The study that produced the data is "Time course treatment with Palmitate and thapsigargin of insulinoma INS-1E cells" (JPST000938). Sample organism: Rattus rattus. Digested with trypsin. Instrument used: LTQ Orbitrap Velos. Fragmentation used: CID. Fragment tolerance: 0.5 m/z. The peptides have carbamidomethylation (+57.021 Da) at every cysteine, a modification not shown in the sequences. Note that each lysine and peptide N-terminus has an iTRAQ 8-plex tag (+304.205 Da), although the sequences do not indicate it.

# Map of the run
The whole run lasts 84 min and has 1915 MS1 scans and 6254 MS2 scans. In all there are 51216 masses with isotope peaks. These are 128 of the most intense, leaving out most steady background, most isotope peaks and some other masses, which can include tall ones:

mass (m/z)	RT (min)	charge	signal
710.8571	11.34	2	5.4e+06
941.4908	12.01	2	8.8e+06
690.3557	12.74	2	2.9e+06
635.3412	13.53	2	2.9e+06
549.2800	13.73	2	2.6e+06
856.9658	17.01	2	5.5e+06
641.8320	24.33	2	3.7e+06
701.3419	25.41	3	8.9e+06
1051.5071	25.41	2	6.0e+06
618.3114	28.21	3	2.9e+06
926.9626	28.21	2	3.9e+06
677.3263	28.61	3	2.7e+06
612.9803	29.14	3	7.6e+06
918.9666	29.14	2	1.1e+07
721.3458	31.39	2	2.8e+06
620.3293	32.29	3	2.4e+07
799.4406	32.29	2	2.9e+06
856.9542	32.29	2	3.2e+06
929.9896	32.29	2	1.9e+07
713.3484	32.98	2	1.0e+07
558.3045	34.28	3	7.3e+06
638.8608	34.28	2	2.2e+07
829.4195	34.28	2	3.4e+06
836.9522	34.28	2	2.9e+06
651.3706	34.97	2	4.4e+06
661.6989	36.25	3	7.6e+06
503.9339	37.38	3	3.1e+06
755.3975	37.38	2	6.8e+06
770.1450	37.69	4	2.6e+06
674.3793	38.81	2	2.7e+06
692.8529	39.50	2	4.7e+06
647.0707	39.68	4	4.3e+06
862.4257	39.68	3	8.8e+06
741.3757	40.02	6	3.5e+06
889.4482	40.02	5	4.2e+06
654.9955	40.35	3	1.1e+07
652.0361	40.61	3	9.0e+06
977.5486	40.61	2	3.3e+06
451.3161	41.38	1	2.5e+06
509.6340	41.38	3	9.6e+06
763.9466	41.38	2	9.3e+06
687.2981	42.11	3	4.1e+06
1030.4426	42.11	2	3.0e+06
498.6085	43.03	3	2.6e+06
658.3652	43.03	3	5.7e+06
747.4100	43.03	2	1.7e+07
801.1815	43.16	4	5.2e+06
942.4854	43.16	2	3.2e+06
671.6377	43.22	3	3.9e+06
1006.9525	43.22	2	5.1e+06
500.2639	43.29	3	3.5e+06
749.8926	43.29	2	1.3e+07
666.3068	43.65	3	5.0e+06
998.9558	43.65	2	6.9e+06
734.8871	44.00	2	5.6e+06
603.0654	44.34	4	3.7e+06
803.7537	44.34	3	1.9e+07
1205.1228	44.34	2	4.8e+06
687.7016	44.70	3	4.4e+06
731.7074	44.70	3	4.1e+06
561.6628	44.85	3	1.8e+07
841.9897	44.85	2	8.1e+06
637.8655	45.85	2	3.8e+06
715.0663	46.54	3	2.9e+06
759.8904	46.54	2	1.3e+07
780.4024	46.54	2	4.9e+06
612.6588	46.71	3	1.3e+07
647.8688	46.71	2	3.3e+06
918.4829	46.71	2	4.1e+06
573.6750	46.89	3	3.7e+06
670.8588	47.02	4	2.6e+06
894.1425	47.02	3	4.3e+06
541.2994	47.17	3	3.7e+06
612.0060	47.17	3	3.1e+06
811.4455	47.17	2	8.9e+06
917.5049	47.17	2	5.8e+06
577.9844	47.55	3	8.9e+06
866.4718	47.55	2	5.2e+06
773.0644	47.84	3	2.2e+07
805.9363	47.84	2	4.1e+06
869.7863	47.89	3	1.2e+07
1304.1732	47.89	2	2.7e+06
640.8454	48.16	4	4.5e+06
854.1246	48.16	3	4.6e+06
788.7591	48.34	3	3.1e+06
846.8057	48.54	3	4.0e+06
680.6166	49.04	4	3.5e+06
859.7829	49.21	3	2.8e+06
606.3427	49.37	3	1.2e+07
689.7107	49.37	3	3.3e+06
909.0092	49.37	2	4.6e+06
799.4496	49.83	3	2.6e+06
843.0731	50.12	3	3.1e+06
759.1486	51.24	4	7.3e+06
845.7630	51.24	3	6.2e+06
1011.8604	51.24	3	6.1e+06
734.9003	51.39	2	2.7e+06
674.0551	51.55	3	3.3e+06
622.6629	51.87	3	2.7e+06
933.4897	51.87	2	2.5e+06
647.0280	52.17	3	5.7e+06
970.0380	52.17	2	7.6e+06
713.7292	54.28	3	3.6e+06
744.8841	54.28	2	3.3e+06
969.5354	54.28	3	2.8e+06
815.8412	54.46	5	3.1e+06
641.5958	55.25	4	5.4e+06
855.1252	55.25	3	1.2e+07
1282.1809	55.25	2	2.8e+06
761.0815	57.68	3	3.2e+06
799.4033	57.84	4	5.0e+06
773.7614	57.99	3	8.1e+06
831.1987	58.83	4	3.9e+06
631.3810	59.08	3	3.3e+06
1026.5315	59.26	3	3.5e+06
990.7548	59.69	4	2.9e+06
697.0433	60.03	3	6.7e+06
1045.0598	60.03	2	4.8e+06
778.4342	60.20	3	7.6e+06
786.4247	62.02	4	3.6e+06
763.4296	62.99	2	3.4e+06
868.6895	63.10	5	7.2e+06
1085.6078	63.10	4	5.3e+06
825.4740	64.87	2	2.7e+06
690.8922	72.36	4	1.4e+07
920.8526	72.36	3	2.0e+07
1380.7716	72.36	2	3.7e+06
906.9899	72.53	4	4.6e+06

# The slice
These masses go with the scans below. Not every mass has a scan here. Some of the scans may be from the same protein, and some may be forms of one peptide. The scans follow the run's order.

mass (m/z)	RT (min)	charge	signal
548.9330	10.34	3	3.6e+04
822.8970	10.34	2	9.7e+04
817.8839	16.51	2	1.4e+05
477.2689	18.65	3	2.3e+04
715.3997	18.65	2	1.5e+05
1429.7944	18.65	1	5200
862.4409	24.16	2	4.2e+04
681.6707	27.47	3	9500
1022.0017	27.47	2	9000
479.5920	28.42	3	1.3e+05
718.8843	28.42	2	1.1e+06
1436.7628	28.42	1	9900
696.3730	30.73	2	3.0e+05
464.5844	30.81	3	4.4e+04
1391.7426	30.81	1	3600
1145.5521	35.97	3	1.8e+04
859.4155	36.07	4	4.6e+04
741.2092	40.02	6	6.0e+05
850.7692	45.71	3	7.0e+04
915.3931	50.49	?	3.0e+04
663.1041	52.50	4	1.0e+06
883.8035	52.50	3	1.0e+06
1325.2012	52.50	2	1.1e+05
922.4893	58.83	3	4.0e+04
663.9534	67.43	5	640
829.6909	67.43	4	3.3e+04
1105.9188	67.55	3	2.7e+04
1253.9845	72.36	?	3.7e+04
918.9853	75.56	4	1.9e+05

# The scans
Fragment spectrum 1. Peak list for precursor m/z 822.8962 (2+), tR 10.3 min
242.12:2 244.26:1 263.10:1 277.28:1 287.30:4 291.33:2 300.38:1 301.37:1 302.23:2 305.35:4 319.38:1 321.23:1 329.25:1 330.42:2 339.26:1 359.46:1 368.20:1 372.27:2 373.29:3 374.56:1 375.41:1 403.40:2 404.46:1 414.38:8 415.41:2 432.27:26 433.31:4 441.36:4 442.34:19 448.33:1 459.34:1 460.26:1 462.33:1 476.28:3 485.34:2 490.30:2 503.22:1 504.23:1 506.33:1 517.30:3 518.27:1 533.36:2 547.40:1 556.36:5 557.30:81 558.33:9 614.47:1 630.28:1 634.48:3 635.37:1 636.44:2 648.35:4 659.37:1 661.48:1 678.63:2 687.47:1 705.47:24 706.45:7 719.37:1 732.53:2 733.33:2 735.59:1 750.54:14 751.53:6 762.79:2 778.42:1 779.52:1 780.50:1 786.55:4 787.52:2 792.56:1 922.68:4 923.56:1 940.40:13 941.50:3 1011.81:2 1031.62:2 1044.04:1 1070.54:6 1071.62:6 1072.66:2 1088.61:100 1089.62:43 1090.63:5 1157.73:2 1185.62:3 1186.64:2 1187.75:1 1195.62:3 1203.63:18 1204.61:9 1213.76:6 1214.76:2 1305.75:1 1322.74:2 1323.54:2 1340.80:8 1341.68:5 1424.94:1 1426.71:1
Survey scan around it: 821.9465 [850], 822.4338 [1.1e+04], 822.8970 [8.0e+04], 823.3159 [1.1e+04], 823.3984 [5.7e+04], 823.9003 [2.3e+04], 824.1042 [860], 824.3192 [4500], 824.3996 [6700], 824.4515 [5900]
Hits:
- HN[+0.9840]GPNDASDGTVR: 0.99
Protein: Heterogeneous nuclear ribonucleoprotein H3 (Hnrnph3, D4ABK7, Rattus norvegicus)
Explained peaks:
| m/z | ion |
|---|---|
| 432.27 | y4 |
| 433.31 | y4 isotope |
| 442.34 | b1 |
| 557.30 | b2 |
| 558.33 | b2 isotope |
| 634.48 | y6 |
| 635.37 | y6 isotope |
| 705.47 | y7 |
| 706.45 | y7 isotope |
| 940.40 | b6 |
| 941.50 | b6 isotope |
| 1031.62 | y10 |
| 1070.54 | y11-H2O |
| 1071.62 | y11-NH3 |
| 1072.66 | y11-NH3 isotope |
| 1088.61 | y11 |
| 1089.62 | y11 isotope |
| 1195.62 | b9-H2O |
| 1203.63 | y12 |
| 1204.61 | y12 isotope |
| 1213.76 | b9 |
| 1214.76 | b9 isotope |

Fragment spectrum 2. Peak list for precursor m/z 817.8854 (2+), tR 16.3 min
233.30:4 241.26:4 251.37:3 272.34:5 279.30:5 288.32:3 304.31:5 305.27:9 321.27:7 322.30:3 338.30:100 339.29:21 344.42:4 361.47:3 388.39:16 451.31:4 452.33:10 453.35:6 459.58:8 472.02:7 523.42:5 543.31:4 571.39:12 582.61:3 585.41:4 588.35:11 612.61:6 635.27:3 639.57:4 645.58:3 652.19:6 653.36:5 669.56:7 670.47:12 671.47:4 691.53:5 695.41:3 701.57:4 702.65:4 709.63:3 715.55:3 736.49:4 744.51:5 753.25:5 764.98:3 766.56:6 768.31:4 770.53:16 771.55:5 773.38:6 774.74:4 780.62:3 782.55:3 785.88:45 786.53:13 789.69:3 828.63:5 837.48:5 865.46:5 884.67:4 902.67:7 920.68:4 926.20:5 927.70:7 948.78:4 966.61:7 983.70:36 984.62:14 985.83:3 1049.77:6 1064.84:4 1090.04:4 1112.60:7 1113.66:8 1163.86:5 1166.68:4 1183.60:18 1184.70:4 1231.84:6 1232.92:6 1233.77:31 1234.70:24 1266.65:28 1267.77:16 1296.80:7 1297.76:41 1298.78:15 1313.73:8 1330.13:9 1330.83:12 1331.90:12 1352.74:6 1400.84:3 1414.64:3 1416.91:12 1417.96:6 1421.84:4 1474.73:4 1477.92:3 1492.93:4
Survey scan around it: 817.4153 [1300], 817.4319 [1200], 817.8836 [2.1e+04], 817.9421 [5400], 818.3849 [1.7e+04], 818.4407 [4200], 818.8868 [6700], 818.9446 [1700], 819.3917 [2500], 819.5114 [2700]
Hits:
- M[+15.9949]AEGGVTSEDYR: 0.99
Protein: Ataxin-3 (Atxn3, O35815, Rattus norvegicus)
Explained peaks:
| m/z | ion |
|---|---|
| 321.27 | y2-NH3 |
| 338.30 | y2 |
| 452.33 | b1 |
| 523.42 | b2 |
| 669.56 | y5 |
| 691.53 | b4-H2O |
| 709.63 | b4 |
| 766.56 | b5 |
| 770.53 | y6 |
| 771.55 | y6 isotope |
| 865.46 | b6 |
| 983.70 | y9 |
| 984.62 | y9 isotope |
| 1112.60 | y10 |
| 1166.68 | y11-NH3 |
| 1183.60 | y11 |
| 1184.70 | y11 isotope |
| 1297.76 | b10 |
| 1298.78 | b10 isotope |

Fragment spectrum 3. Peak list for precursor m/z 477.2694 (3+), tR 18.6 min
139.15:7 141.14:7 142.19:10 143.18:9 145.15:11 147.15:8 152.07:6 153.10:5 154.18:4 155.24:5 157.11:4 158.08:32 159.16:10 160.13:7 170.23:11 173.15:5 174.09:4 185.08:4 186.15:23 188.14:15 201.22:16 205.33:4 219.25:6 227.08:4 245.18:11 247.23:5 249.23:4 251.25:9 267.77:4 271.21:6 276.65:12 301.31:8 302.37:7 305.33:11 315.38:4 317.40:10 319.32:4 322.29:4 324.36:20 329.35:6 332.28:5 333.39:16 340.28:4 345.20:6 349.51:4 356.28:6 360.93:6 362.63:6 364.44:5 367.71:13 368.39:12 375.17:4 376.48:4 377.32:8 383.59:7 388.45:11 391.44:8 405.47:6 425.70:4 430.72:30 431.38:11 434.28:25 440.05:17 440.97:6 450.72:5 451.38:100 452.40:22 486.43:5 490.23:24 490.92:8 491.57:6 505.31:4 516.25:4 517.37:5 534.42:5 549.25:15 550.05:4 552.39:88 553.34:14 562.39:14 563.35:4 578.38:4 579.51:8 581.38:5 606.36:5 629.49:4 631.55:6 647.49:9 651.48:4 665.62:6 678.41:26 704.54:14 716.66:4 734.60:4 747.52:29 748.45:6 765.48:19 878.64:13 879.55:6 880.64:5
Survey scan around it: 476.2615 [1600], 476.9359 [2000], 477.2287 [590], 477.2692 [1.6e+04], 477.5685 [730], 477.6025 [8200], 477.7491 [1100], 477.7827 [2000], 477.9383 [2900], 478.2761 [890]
Hits:
- EDESLTK: 0.99
Protein: RUN and FYVE domain containing 3 (Rufy3, A0A8I6ARF6, Rattus norvegicus)
Explained peaks:
| m/z | ion |
|---|---|
| 333.39 | y3++ |
| 430.72 | b5-H2O++ |
| 434.28 | b1 |
| 440.05 | b5++ |
| 451.38 | y1 |
| 452.40 | y1 isotope |
| 534.42 | y2-H2O |
| 549.25 | b2 |
| 552.39 | y2 |
| 553.34 | y2 isotope |
| 647.49 | y3-H2O |
| 678.41 | b3 |
| 765.48 | b4 |

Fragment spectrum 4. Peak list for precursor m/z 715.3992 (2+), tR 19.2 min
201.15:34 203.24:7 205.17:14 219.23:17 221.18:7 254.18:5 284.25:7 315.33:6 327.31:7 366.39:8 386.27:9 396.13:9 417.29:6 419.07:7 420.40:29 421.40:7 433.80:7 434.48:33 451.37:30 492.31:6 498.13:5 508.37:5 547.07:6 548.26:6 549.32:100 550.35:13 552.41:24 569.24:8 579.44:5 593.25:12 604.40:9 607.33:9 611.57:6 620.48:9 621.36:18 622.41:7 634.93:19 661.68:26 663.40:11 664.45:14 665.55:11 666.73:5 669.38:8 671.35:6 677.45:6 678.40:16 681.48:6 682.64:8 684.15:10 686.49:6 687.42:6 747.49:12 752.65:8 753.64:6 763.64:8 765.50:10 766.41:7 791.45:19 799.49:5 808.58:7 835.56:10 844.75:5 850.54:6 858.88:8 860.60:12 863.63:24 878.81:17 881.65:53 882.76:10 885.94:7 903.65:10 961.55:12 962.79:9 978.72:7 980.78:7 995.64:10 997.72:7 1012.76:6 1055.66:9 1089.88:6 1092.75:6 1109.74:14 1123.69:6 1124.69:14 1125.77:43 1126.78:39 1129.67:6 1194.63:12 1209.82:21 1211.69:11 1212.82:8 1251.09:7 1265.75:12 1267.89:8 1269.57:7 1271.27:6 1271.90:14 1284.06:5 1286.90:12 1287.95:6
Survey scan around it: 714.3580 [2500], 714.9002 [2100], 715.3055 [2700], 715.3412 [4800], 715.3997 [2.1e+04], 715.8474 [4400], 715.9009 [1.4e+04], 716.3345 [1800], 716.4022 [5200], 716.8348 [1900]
The same neutral mass as scan 3, at another charge. Recurring here: that scan's b1, b2, b3, b4, y1 and y2.
Hits:
- EDESLTK: 0.99
Protein: RUN and FYVE domain containing 3 (Rufy3, A0A8I6ARF6, Rattus norvegicus)
Explained peaks:
| m/z | ion |
|---|---|
| 434.48 | b1 |
| 451.37 | y1 |
| 549.32 | b2 |
| 550.35 | b2 isotope |
| 552.41 | y2 |
| 665.55 | y3 |
| 666.73 | y3 isotope |
| 678.40 | b3 |
| 747.49 | b4-H2O |
| 752.65 | y4 |
| 765.50 | b4 |
| 850.54 | a5 |
| 863.63 | y5-H2O |
| 881.65 | y5 |
| 882.76 | y5 isotope |
| 961.55 | b6-H2O |

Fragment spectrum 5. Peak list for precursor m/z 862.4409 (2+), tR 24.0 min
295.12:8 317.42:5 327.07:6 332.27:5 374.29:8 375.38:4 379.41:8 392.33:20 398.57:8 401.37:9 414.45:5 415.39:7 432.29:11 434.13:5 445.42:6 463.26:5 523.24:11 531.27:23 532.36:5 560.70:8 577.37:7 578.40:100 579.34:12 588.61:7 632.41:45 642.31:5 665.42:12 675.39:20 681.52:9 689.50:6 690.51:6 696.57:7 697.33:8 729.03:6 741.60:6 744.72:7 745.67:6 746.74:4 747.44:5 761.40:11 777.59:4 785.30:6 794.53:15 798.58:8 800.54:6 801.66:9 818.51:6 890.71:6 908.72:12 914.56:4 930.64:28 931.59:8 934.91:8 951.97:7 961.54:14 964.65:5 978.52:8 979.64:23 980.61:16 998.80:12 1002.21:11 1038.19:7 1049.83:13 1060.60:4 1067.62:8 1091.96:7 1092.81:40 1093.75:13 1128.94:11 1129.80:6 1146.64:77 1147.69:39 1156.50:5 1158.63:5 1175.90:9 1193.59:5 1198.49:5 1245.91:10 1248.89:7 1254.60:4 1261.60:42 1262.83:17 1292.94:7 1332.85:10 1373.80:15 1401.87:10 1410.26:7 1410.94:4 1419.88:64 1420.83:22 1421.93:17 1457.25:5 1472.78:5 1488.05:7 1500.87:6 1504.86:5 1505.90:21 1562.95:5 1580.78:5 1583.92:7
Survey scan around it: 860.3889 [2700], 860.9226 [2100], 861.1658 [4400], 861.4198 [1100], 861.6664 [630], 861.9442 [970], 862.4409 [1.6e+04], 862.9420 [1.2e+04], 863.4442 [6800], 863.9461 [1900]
Hits:
- SADSENALTVQER: 0.99
Protein: mitogen-activated protein kinase kinase kinase (Map3k3, A6HK01, Rattus norvegicus)
Explained peaks:
| m/z | ion |
|---|---|
| 392.33 | b1 |
| 432.29 | y3 |
| 445.42 | b2-H2O |
| 463.26 | b2 |
| 531.27 | y4 |
| 532.36 | y4 isotope |
| 578.40 | b3 |
| 579.34 | b3 isotope |
| 632.41 | y5 |
| 665.42 | b4 |
| 794.53 | b5 |
| 798.58 | y7-H2O |
| 930.64 | y8 |
| 931.59 | y8 isotope |
| 961.54 | b7-H2O |
| 979.64 | b7 |
| 980.61 | b7 isotope |
| 1092.81 | b8 |
| 1093.75 | b8 isotope |
| 1146.64 | y10 |
| 1147.69 | y10 isotope |
| 1193.59 | b9 |
| 1261.60 | y11 |
| 1332.85 | y12 |
| 1420.83 | b11 |
| 1421.93 | b11 isotope |

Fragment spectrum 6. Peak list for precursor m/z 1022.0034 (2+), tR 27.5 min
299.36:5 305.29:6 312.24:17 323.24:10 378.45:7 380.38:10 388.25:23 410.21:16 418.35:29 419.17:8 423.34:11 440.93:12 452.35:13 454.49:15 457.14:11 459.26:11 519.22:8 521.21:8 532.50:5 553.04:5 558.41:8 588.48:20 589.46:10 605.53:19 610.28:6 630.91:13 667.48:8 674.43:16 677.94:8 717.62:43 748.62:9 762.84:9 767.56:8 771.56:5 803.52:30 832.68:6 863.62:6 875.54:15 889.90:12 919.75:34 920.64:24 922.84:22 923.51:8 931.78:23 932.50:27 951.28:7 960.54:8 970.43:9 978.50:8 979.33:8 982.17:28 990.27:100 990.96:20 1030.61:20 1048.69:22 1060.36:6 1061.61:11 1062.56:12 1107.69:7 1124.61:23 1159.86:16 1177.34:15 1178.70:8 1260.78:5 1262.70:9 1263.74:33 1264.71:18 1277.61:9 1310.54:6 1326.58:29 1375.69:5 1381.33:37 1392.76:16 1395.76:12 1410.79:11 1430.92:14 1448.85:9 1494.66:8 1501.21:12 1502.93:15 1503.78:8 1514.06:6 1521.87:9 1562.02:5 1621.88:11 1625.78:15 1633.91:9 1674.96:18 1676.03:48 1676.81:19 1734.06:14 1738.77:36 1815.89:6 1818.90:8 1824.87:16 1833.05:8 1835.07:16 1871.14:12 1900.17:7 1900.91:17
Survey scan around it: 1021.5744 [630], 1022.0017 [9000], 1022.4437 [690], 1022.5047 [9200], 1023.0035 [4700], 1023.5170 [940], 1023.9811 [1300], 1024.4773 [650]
Hits:
- M[+15.9949]AENTQESDSVIATAR: 0.99
Protein: Protein FAM13B (Fam13b, A0A8I5ZRM9, Rattus norvegicus)
Explained peaks:
| m/z | ion |
|---|---|
| 418.35 | y4 |
| 419.17 | y4 isotope |
| 452.35 | b1 |
| 717.62 | y7 |
| 748.62 | b4-H2O |
| 832.68 | y8 |
| 919.75 | y9 |
| 920.64 | y9 isotope |
| 978.50 | b6-NH3 |
| 1030.61 | y10-H2O |
| 1048.69 | y10 |
| 1107.69 | b7-NH3 |
| 1124.61 | b7 |
| 1260.78 | y12-NH3 |
| 1277.61 | y12 |
| 1326.58 | b9 |
| 1395.76 | b10-H2O |
| 1494.66 | b11-H2O |
| 1625.78 | b12 |

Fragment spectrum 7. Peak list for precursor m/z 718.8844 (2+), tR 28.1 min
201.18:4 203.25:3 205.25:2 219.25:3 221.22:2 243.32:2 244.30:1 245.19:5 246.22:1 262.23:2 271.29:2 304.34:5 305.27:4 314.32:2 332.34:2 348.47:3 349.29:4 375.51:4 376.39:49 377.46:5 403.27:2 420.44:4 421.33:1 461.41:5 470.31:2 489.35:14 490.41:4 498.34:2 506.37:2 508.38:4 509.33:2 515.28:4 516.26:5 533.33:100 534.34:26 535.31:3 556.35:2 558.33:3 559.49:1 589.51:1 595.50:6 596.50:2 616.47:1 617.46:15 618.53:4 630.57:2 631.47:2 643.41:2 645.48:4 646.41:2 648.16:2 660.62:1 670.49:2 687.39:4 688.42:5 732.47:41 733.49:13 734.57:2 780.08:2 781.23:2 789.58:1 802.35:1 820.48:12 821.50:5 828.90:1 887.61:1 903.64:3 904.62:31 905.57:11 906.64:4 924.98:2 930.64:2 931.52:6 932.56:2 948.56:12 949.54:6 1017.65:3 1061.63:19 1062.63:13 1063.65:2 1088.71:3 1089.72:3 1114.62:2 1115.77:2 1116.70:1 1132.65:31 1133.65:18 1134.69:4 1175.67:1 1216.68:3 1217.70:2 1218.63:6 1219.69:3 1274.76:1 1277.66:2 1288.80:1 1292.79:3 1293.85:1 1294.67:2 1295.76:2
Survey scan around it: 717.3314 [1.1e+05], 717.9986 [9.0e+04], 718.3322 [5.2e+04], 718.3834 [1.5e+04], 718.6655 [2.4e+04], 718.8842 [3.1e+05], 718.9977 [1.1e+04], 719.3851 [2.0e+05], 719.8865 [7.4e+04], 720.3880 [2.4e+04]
Hits:
- ALQDGDLASSR: 0.99
Protein: Exocyst complex component 1 (Exoc1, A0A8I5ZLJ5, Rattus norvegicus)
Explained peaks:
| m/z | ion |
|---|---|
| 245.19 | y2-NH3 |
| 262.23 | y2 |
| 332.34 | y3-NH3 |
| 348.47 | a1 |
| 349.29 | y3 |
| 376.39 | b1 |
| 377.46 | b1 isotope |
| 420.44 | y4 |
| 421.33 | y4 isotope |
| 461.41 | a2 |
| 489.35 | b2 |
| 490.41 | b2 isotope |
| 533.33 | y5 |
| 534.34 | y5 isotope |
| 617.46 | b3 |
| 618.53 | b3 isotope |
| 631.47 | y6-NH3 |
| 687.39 | y7-H2O |
| 688.42 | y7-NH3 |
| 732.47 | b4 |
| 733.49 | b4 isotope |
| 820.48 | y8 |
| 821.50 | y8 isotope |
| 904.62 | b6 |
| 905.57 | b6 isotope |
| 931.52 | y9-NH3 |
| 932.56 | y9-NH3 isotope |
| 948.56 | y9 |
| 949.54 | y9 isotope |
| 1017.65 | b7 |
| 1061.63 | y10 |
| 1062.63 | y10 isotope |
| 1088.71 | b8 |
| 1089.72 | b8 isotope |

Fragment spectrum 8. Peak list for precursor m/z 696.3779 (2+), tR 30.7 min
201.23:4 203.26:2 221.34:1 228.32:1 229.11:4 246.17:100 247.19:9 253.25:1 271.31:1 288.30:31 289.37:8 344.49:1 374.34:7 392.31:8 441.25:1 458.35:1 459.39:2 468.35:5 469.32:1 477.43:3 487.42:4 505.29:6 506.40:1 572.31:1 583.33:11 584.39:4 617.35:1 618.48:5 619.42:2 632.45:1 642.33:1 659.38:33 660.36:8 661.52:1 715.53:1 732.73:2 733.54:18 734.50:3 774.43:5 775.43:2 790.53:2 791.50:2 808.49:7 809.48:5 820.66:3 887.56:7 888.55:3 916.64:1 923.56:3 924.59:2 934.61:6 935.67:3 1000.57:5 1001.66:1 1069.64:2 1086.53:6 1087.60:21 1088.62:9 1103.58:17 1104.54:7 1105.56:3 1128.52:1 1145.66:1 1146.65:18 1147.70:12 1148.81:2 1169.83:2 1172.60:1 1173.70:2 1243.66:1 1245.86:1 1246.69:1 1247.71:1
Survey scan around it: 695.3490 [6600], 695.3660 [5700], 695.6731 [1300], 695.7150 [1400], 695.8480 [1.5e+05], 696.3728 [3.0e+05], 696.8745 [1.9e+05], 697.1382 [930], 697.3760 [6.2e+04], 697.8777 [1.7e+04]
Hits:
- SILDSNPDAR: 0.99
Protein: MTOR-associated protein MEAK7 (Meak7, A0ABK0LQB5, Rattus norvegicus)
Explained peaks:
| m/z | ion |
|---|---|
| 229.11 | y2-NH3 |
| 246.17 | y2 |
| 392.31 | b1 |
| 458.35 | y4 |
| 477.43 | a2 |
| 487.42 | b2-H2O |
| 505.29 | b2 |
| 506.40 | b2 isotope |
| 618.48 | b3 |
| 619.42 | b3 isotope |
| 659.38 | y6 |
| 660.36 | y6 isotope |
| 733.54 | b4 |
| 734.50 | b4 isotope |
| 774.43 | y7 |
| 775.43 | y7 isotope |
| 820.66 | b5 |
| 887.56 | y8 |
| 888.55 | y8 isotope |
| 934.61 | b6 |
| 935.67 | b6 isotope |
| 1000.57 | y9 |
| 1001.66 | y9 isotope |
| 1146.65 | b8 |
| 1147.70 | b8 isotope |

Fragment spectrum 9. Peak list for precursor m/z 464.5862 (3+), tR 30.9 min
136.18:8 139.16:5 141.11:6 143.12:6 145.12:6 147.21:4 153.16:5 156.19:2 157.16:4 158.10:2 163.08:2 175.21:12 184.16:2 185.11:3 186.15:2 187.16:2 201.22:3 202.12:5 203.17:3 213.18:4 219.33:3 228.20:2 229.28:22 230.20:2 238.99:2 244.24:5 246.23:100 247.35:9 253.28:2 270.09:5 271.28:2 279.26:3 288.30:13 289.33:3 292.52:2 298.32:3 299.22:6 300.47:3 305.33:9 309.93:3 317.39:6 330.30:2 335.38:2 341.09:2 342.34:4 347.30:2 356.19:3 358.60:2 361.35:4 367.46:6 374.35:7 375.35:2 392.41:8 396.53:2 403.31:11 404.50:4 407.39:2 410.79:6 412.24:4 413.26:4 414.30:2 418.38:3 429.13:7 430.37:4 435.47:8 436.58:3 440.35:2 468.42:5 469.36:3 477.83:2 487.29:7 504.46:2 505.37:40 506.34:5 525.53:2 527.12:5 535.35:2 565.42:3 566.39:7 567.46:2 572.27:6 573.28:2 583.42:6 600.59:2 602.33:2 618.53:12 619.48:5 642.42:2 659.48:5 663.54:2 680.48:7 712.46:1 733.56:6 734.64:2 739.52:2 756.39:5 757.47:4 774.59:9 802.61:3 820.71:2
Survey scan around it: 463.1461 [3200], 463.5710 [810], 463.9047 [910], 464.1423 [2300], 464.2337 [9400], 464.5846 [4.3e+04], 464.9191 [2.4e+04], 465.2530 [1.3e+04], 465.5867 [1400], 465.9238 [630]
Same neutral mass as scan 8, at another charge and at about the same time. Shared peaks include scan 8's b1, b2, b3, b4, y2, y6 and y7.
Hits:
- SILDSNPDAR: 0.99
Protein: MTOR-associated protein MEAK7 (Meak7, A0ABK0LQB5, Rattus norvegicus)
Explained peaks:
| m/z | ion |
|---|---|
| 175.21 | y1 |
| 229.28 | y2-NH3 |
| 246.23 | y2 |
| 361.35 | y3 |
| 392.41 | b1 |
| 505.37 | b2 |
| 506.34 | b2 isotope |
| 572.27 | y5 |
| 573.28 | y5 isotope |
| 618.53 | b3 |
| 619.48 | b3 isotope |
| 659.48 | y6 |
| 733.56 | b4 |
| 734.64 | b4 isotope |
| 774.59 | y7 |

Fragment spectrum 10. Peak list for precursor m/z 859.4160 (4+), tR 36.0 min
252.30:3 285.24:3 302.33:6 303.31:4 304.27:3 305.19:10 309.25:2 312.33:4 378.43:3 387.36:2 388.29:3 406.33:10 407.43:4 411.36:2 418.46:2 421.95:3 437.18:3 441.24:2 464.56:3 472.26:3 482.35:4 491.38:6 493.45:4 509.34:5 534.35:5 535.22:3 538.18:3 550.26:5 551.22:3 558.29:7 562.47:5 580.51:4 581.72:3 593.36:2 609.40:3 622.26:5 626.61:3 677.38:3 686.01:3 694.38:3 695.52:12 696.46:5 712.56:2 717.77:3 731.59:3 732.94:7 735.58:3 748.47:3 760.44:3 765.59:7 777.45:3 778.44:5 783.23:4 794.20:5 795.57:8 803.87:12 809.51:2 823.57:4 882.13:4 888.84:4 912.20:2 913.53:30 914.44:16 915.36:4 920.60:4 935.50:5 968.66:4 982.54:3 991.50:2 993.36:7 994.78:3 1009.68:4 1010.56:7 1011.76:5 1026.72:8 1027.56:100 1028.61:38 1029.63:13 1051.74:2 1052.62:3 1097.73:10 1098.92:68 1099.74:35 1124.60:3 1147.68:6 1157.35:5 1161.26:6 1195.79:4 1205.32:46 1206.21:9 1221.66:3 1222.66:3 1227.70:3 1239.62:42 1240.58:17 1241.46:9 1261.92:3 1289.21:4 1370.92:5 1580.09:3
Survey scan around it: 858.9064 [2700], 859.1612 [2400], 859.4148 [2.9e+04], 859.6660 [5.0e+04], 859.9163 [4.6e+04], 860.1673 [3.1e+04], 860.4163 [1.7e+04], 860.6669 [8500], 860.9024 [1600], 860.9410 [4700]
Hits:
- TSSDM[+15.9949]ANPDPDGSQNSLQVAPTVTSGEPRR: 0.90
Protein: Membrane-associated phosphatidylinositol transfer protein 1 (Pitpnm1, Q5U2N3, Rattus norvegicus)
Explained peaks:
| m/z | ion |
|---|---|
| 378.43 | a1 |
| 406.33 | b1 |
| 411.36 | y3-NH3 |
| 493.45 | b2 |
| 580.51 | b3 |
| 695.52 | b4 |
| 696.46 | b4 isotope |
| 803.87 | y23+++ |
| 913.53 | b6 |
| 914.44 | b6 isotope |
| 920.60 | y17++ |
| 1027.56 | b7 |
| 1028.61 | b7 isotope |
| 1098.92 | y21++ |
| 1124.60 | b8 |
| 1221.66 | b9-H2O |
| 1239.62 | b9 |
| 1240.58 | b9 isotope |
| 1370.92 | y26++ |

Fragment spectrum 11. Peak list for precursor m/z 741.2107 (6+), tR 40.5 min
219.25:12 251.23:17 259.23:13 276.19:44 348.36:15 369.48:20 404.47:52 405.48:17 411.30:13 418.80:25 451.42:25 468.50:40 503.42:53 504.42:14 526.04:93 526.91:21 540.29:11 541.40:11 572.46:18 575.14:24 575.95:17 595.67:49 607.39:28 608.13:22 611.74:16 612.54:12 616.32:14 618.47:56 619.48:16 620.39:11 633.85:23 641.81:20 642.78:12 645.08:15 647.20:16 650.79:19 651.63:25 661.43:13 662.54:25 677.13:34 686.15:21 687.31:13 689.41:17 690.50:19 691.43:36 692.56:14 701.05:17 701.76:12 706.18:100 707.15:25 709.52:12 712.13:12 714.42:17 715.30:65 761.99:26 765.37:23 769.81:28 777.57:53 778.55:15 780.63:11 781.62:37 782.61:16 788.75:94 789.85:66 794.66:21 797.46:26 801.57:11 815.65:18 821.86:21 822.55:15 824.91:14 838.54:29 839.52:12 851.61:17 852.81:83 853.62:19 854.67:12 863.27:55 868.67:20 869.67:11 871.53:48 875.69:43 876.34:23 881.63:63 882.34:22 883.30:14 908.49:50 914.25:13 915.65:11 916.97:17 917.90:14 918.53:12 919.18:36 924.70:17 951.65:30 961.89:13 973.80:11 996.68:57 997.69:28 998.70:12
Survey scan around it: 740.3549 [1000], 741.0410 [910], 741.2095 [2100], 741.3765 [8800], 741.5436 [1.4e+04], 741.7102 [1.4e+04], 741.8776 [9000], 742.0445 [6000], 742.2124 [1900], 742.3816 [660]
Hits: unassigned

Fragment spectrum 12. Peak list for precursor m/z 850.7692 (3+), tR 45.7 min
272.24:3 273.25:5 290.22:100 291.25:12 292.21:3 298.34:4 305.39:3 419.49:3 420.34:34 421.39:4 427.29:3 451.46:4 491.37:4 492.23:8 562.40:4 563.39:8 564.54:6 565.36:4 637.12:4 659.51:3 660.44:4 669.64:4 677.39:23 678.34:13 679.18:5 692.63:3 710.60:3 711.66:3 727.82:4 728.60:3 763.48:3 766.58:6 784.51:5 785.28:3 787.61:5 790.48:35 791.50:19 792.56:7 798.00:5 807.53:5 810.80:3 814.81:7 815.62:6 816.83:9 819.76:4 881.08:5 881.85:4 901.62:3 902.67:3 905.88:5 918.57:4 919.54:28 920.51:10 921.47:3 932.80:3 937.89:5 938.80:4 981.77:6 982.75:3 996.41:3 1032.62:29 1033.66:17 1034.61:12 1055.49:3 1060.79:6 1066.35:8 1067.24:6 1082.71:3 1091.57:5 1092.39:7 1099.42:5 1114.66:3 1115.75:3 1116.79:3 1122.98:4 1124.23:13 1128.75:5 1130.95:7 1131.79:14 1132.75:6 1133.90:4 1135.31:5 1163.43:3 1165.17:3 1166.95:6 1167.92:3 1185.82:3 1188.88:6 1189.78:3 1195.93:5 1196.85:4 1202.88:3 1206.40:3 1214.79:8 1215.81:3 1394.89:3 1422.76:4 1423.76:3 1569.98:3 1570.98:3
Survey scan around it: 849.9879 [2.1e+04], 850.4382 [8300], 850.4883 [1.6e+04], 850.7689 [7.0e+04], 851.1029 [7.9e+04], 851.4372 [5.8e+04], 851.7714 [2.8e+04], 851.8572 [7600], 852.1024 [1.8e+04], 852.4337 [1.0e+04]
Hits:
- DKEFGSM[+15.9949]VLELNASDDR: 0.99
Protein: Replication factor C subunit 5 (Rfc5, B5DF29, Rattus norvegicus)
Explained peaks:
| m/z | ion |
|---|---|
| 272.24 | y2-H2O |
| 290.22 | y2 |
| 420.34 | b1 |
| 421.39 | b1 isotope |
| 492.23 | y4 |
| 563.39 | y5 |
| 677.39 | y6 |
| 678.34 | y6 isotope |
| 790.48 | y7 |
| 791.50 | y7 isotope |
| 816.83 | b9++ |
| 881.08 | b10++ |
| 919.54 | y8 |
| 920.51 | y8 isotope |
| 981.77 | b3 |
| 982.75 | b3 isotope |
| 1032.62 | y9 |
| 1033.66 | y9 isotope |
| 1066.35 | y16++ |
| 1128.75 | b4 |
| 1185.82 | b5 |
| 1422.76 | y13 |
| 1423.76 | y13 isotope |

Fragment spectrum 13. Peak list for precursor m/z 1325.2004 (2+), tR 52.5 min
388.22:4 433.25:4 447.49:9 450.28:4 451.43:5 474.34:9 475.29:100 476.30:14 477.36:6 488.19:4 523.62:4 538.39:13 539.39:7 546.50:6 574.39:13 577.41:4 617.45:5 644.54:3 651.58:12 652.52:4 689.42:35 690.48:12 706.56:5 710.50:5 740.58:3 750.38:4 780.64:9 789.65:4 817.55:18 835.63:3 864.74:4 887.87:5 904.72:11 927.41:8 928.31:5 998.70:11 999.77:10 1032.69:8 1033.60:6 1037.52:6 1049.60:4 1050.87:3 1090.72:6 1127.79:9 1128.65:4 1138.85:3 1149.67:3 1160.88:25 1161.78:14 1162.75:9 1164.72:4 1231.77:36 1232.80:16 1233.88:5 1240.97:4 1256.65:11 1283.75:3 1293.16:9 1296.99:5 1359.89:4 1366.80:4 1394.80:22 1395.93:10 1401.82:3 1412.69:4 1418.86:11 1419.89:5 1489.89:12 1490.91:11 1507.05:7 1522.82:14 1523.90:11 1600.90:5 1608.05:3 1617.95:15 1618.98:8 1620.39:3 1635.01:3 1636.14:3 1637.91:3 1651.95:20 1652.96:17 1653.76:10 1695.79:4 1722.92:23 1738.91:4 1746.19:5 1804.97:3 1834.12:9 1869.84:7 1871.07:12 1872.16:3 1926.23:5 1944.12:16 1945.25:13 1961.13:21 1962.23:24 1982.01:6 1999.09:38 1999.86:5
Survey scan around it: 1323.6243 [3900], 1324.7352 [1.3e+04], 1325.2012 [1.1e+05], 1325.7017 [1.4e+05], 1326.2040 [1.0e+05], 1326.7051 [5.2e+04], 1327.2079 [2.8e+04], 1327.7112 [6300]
Hits:
- GIVDQSQQAYQEAFEISK: 0.99
Protein: 14-3-3 protein zeta/delta (Ywhaz, P63102, Rattus norvegicus)
Explained peaks:
| m/z | ion |
|---|---|
| 447.49 | a2 |
| 451.43 | y1 |
| 475.29 | b2 |
| 476.30 | b2 isotope |
| 538.39 | y2 |
| 546.50 | a3 |
| 574.39 | b3 |
| 651.58 | y3 |
| 652.52 | y3 isotope |
| 689.42 | b4 |
| 690.48 | b4 isotope |
| 780.64 | y4 |
| 789.65 | a5 |
| 817.55 | b5 |
| 904.72 | b6 |
| 998.70 | y6 |
| 1032.69 | b7 |
| 1033.60 | b7 isotope |
| 1127.79 | y7 |
| 1128.65 | y7 isotope |
| 1160.88 | b8 |
| 1161.78 | b8 isotope |
| 1231.77 | b9 |
| 1232.80 | b9 isotope |
| 1366.80 | a10 |
| 1394.80 | b10 |
| 1395.93 | b10 isotope |
| 1401.82 | y9-NH3 |
| 1418.86 | y9 |
| 1419.89 | y9 isotope |
| 1489.89 | y10 |
| 1490.91 | y10 isotope |
| 1522.82 | b11 |
| 1523.90 | b11 isotope |
| 1600.90 | y11-NH3 |
| 1617.95 | y11 |
| 1618.98 | y11 isotope |
| 1635.01 | b12-NH3 |
| 1636.14 | b12-NH3 isotope |
| 1651.95 | b12 |
| 1652.96 | b12 isotope |
| 1722.92 | b13 |
| 1944.12 | y14-NH3 |
| 1945.25 | y14-NH3 isotope |
| 1961.13 | y14 |
| 1962.23 | y14 isotope |
| 1982.01 | b15-NH3 |
| 1999.09 | b15 |

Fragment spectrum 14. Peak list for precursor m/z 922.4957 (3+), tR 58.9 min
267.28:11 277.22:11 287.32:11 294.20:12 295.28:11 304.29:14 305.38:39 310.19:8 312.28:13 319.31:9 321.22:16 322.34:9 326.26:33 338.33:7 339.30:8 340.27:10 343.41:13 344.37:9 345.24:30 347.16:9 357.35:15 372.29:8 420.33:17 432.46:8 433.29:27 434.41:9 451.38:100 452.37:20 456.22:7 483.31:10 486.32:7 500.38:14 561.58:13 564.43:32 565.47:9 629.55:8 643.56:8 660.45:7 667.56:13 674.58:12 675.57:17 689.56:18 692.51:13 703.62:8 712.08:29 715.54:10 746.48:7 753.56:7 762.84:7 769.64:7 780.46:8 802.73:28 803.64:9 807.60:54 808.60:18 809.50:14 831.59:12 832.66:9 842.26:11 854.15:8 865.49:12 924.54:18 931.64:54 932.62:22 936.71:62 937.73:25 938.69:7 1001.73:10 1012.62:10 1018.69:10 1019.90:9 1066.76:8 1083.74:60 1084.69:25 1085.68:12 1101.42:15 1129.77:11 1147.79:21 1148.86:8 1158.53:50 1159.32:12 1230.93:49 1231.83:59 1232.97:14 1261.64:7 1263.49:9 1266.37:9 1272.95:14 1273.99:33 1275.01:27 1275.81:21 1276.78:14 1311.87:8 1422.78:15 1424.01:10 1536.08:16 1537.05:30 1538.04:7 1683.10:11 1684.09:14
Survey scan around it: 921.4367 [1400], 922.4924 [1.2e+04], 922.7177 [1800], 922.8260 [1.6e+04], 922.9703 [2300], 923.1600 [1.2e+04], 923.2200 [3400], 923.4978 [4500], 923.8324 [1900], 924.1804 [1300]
Hits:
- QQQLESEQFLFFEDQLK: 0.90
Protein: AMSH-like protease (Stambpl1, M0RA63, Rattus norvegicus)
Explained peaks:
| m/z | ion |
|---|---|
| 347.16 | y3++ |
| 433.29 | b1 or y1-H2O |
| 451.38 | y1 |
| 452.37 | y1 isotope |
| 561.58 | b2 |
| 564.43 | y2 |
| 565.47 | y2 isotope |
| 629.55 | b8-H2O++ |
| 674.58 | y3-H2O |
| 675.57 | y3-NH3 |
| 689.56 | b3 |
| 692.51 | y3 |
| 712.08 | b9++ |
| 802.73 | b4 |
| 803.64 | b4 isotope |
| 807.60 | y4 |
| 808.60 | y4 isotope |
| 842.26 | b11++ |
| 931.64 | b5 |
| 932.62 | b5 isotope |
| 936.71 | y5 |
| 937.73 | y5 isotope |
| 1001.73 | b6-NH3 |
| 1018.69 | b6 |
| 1066.76 | y6-NH3 |
| 1083.74 | y6 |
| 1084.69 | y6 isotope |
| 1129.77 | b7-H2O |
| 1147.79 | b7 |
| 1148.86 | b7 isotope |
| 1158.53 | b16++ |
| 1230.93 | y7 |
| 1422.78 | b9 |
| 1536.08 | b10 |
| 1683.10 | b11 |
| 1684.09 | b11 isotope |

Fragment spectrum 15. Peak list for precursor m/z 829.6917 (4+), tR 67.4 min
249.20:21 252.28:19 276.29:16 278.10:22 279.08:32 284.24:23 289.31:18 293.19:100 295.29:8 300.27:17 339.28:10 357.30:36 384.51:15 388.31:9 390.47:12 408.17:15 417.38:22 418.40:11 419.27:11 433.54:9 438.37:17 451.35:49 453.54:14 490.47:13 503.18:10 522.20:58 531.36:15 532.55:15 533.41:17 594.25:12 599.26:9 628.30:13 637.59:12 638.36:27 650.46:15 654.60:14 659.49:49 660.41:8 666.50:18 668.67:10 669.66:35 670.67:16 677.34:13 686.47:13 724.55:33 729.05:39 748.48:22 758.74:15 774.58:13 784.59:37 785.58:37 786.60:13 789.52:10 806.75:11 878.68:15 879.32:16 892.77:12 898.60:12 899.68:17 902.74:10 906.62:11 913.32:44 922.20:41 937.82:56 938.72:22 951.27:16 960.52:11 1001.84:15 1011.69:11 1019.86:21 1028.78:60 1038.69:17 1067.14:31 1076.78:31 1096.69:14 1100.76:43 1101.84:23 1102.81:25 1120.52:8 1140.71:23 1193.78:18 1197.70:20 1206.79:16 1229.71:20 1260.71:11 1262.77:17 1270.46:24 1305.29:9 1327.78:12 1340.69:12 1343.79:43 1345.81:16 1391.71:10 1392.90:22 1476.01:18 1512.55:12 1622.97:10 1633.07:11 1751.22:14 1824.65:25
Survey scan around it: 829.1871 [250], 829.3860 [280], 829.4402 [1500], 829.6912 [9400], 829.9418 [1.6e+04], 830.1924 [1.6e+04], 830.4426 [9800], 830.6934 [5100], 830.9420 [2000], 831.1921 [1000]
Hits:
- IIQDYYCTLSPLQVQLYEDFAK: 0.99
Protein: B-TFIID TATA-box binding protein associated factor 1 (Btaf1, F1LW16, Rattus norvegicus)
Explained peaks:
| m/z | ion |
|---|---|
| 390.47 | a1 |
| 451.35 | y1 |
| 522.20 | y2 |
| 531.36 | b2 |
| 659.49 | b3 |
| 660.41 | b3 isotope |
| 669.66 | y3 |
| 670.67 | y3 isotope |
| 774.58 | b4 |
| 784.59 | y4 |
| 937.82 | b5 |
| 938.72 | b5 isotope |
| 1028.78 | y15++ |
| 1076.78 | y6 |
| 1100.76 | b6 |
| 1101.84 | b6 isotope |
| 1120.52 | b16++ |
| 1260.71 | b7 |
| 1343.79 | b8-H2O |

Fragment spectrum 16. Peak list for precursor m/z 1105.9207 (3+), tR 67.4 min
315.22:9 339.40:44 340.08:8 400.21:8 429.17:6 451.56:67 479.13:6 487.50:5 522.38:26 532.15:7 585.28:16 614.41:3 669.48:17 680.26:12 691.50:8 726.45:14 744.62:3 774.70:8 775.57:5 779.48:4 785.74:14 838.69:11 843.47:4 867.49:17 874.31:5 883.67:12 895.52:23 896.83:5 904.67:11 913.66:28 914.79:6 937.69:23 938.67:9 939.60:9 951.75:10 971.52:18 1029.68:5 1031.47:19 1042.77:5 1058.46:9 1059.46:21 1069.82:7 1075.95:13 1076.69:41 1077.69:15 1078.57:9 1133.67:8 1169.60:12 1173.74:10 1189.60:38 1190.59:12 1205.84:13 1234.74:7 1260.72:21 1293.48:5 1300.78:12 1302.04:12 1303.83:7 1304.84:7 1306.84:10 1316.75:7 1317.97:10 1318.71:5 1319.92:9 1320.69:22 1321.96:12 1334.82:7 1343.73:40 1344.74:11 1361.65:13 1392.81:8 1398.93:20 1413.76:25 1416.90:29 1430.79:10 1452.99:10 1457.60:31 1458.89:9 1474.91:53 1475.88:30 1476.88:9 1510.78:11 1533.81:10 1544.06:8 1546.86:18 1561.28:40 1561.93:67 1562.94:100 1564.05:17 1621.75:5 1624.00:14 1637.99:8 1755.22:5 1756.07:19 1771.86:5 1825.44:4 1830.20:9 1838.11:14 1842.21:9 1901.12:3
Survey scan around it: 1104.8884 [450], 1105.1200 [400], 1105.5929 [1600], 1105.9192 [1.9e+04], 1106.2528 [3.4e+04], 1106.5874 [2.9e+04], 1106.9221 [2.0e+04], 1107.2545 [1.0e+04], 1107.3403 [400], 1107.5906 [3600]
Same neutral mass as scan 15, at another charge and at about the same time. Shared peaks include scan 15's b4, b5, b7, y1, y2, y3 and y6.
Hits:
- IIQDYYCTLSPLQVQLYEDFAK: 0.99
Protein: B-TFIID TATA-box binding protein associated factor 1 (Btaf1, F1LW16, Rattus norvegicus)
Explained peaks:
| m/z | ion |
|---|---|
| 451.56 | y1 |
| 522.38 | y2 |
| 669.48 | y3 |
| 774.70 | b4 |
| 775.57 | b4 isotope |
| 895.52 | y5-H2O |
| 913.66 | y5 |
| 914.79 | y5 isotope |
| 937.69 | b5 |
| 938.67 | b5 isotope |
| 1076.69 | y6 |
| 1077.69 | y6 isotope |
| 1260.72 | b7 |
| 1300.78 | y8-NH3 |
| 1317.97 | y8 |
| 1343.73 | b8-H2O |
| 1361.65 | b8 |
| 1398.93 | y9-H2O |
| 1416.90 | y9 |
| 1474.91 | b9 |
| 1475.88 | b9 isotope |
| 1561.93 | b10 |
| 1755.22 | y12 |
| 1842.21 | y13 |

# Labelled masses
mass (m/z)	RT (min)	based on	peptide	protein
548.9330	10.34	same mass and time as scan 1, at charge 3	HN[+0.9840]GPNDASDGTVR	Hnrnph3
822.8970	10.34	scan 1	HN[+0.9840]GPNDASDGTVR	Hnrnph3
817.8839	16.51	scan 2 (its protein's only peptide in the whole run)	M[+15.9949]AEGGVTSEDYR	Atxn3 (rests on one peptide)
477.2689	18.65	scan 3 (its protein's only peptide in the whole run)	EDESLTK	Rufy3 (rests on one peptide)
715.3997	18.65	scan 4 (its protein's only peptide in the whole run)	EDESLTK	Rufy3 (rests on one peptide)
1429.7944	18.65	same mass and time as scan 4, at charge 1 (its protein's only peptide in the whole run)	EDESLTK	Rufy3 (rests on one peptide)
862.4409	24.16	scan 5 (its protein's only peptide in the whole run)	SADSENALTVQER	Map3k3 (rests on one peptide)
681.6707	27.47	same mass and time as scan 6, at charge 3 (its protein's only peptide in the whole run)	M[+15.9949]AENTQESDSVIATAR	Fam13b (rests on one peptide)
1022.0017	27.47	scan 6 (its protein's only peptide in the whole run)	M[+15.9949]AENTQESDSVIATAR	Fam13b (rests on one peptide)
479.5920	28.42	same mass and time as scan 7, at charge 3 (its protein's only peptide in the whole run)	ALQDGDLASSR	Exoc1 (rests on one peptide)
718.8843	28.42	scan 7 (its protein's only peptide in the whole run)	ALQDGDLASSR	Exoc1 (rests on one peptide)
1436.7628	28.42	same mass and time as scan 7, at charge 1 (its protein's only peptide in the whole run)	ALQDGDLASSR	Exoc1 (rests on one peptide)
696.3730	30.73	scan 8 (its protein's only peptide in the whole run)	SILDSNPDAR	Meak7 (rests on one peptide)
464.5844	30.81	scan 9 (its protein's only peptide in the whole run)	SILDSNPDAR	Meak7 (rests on one peptide)
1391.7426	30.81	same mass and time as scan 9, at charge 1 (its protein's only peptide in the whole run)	SILDSNPDAR	Meak7 (rests on one peptide)
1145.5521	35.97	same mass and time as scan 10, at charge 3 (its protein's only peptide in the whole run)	TSSDM[+15.9949]ANPDPDGSQNSLQVAPTVTSGEPRR	Pitpnm1 (rests on one peptide)
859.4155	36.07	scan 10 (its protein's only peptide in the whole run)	TSSDM[+15.9949]ANPDPDGSQNSLQVAPTVTSGEPRR	Pitpnm1 (rests on one peptide)
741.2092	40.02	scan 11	unknown	-
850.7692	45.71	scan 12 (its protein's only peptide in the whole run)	DKEFGSM[+15.9949]VLELNASDDR	Rfc5 (rests on one peptide)
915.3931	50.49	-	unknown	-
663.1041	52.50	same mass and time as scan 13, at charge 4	GIVDQSQQAYQEAFEISK	Ywhaz
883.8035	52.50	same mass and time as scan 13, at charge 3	GIVDQSQQAYQEAFEISK	Ywhaz
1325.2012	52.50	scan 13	GIVDQSQQAYQEAFEISK	Ywhaz
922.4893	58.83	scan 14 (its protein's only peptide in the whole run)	QQQLESEQFLFFEDQLK	Stambpl1 (rests on one peptide)
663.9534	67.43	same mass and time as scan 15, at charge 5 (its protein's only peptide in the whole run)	IIQDYYCTLSPLQVQLYEDFAK	Btaf1 (rests on one peptide)
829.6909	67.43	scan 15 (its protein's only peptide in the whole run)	IIQDYYCTLSPLQVQLYEDFAK	Btaf1 (rests on one peptide)
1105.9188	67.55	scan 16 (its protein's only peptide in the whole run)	IIQDYYCTLSPLQVQLYEDFAK	Btaf1 (rests on one peptide)
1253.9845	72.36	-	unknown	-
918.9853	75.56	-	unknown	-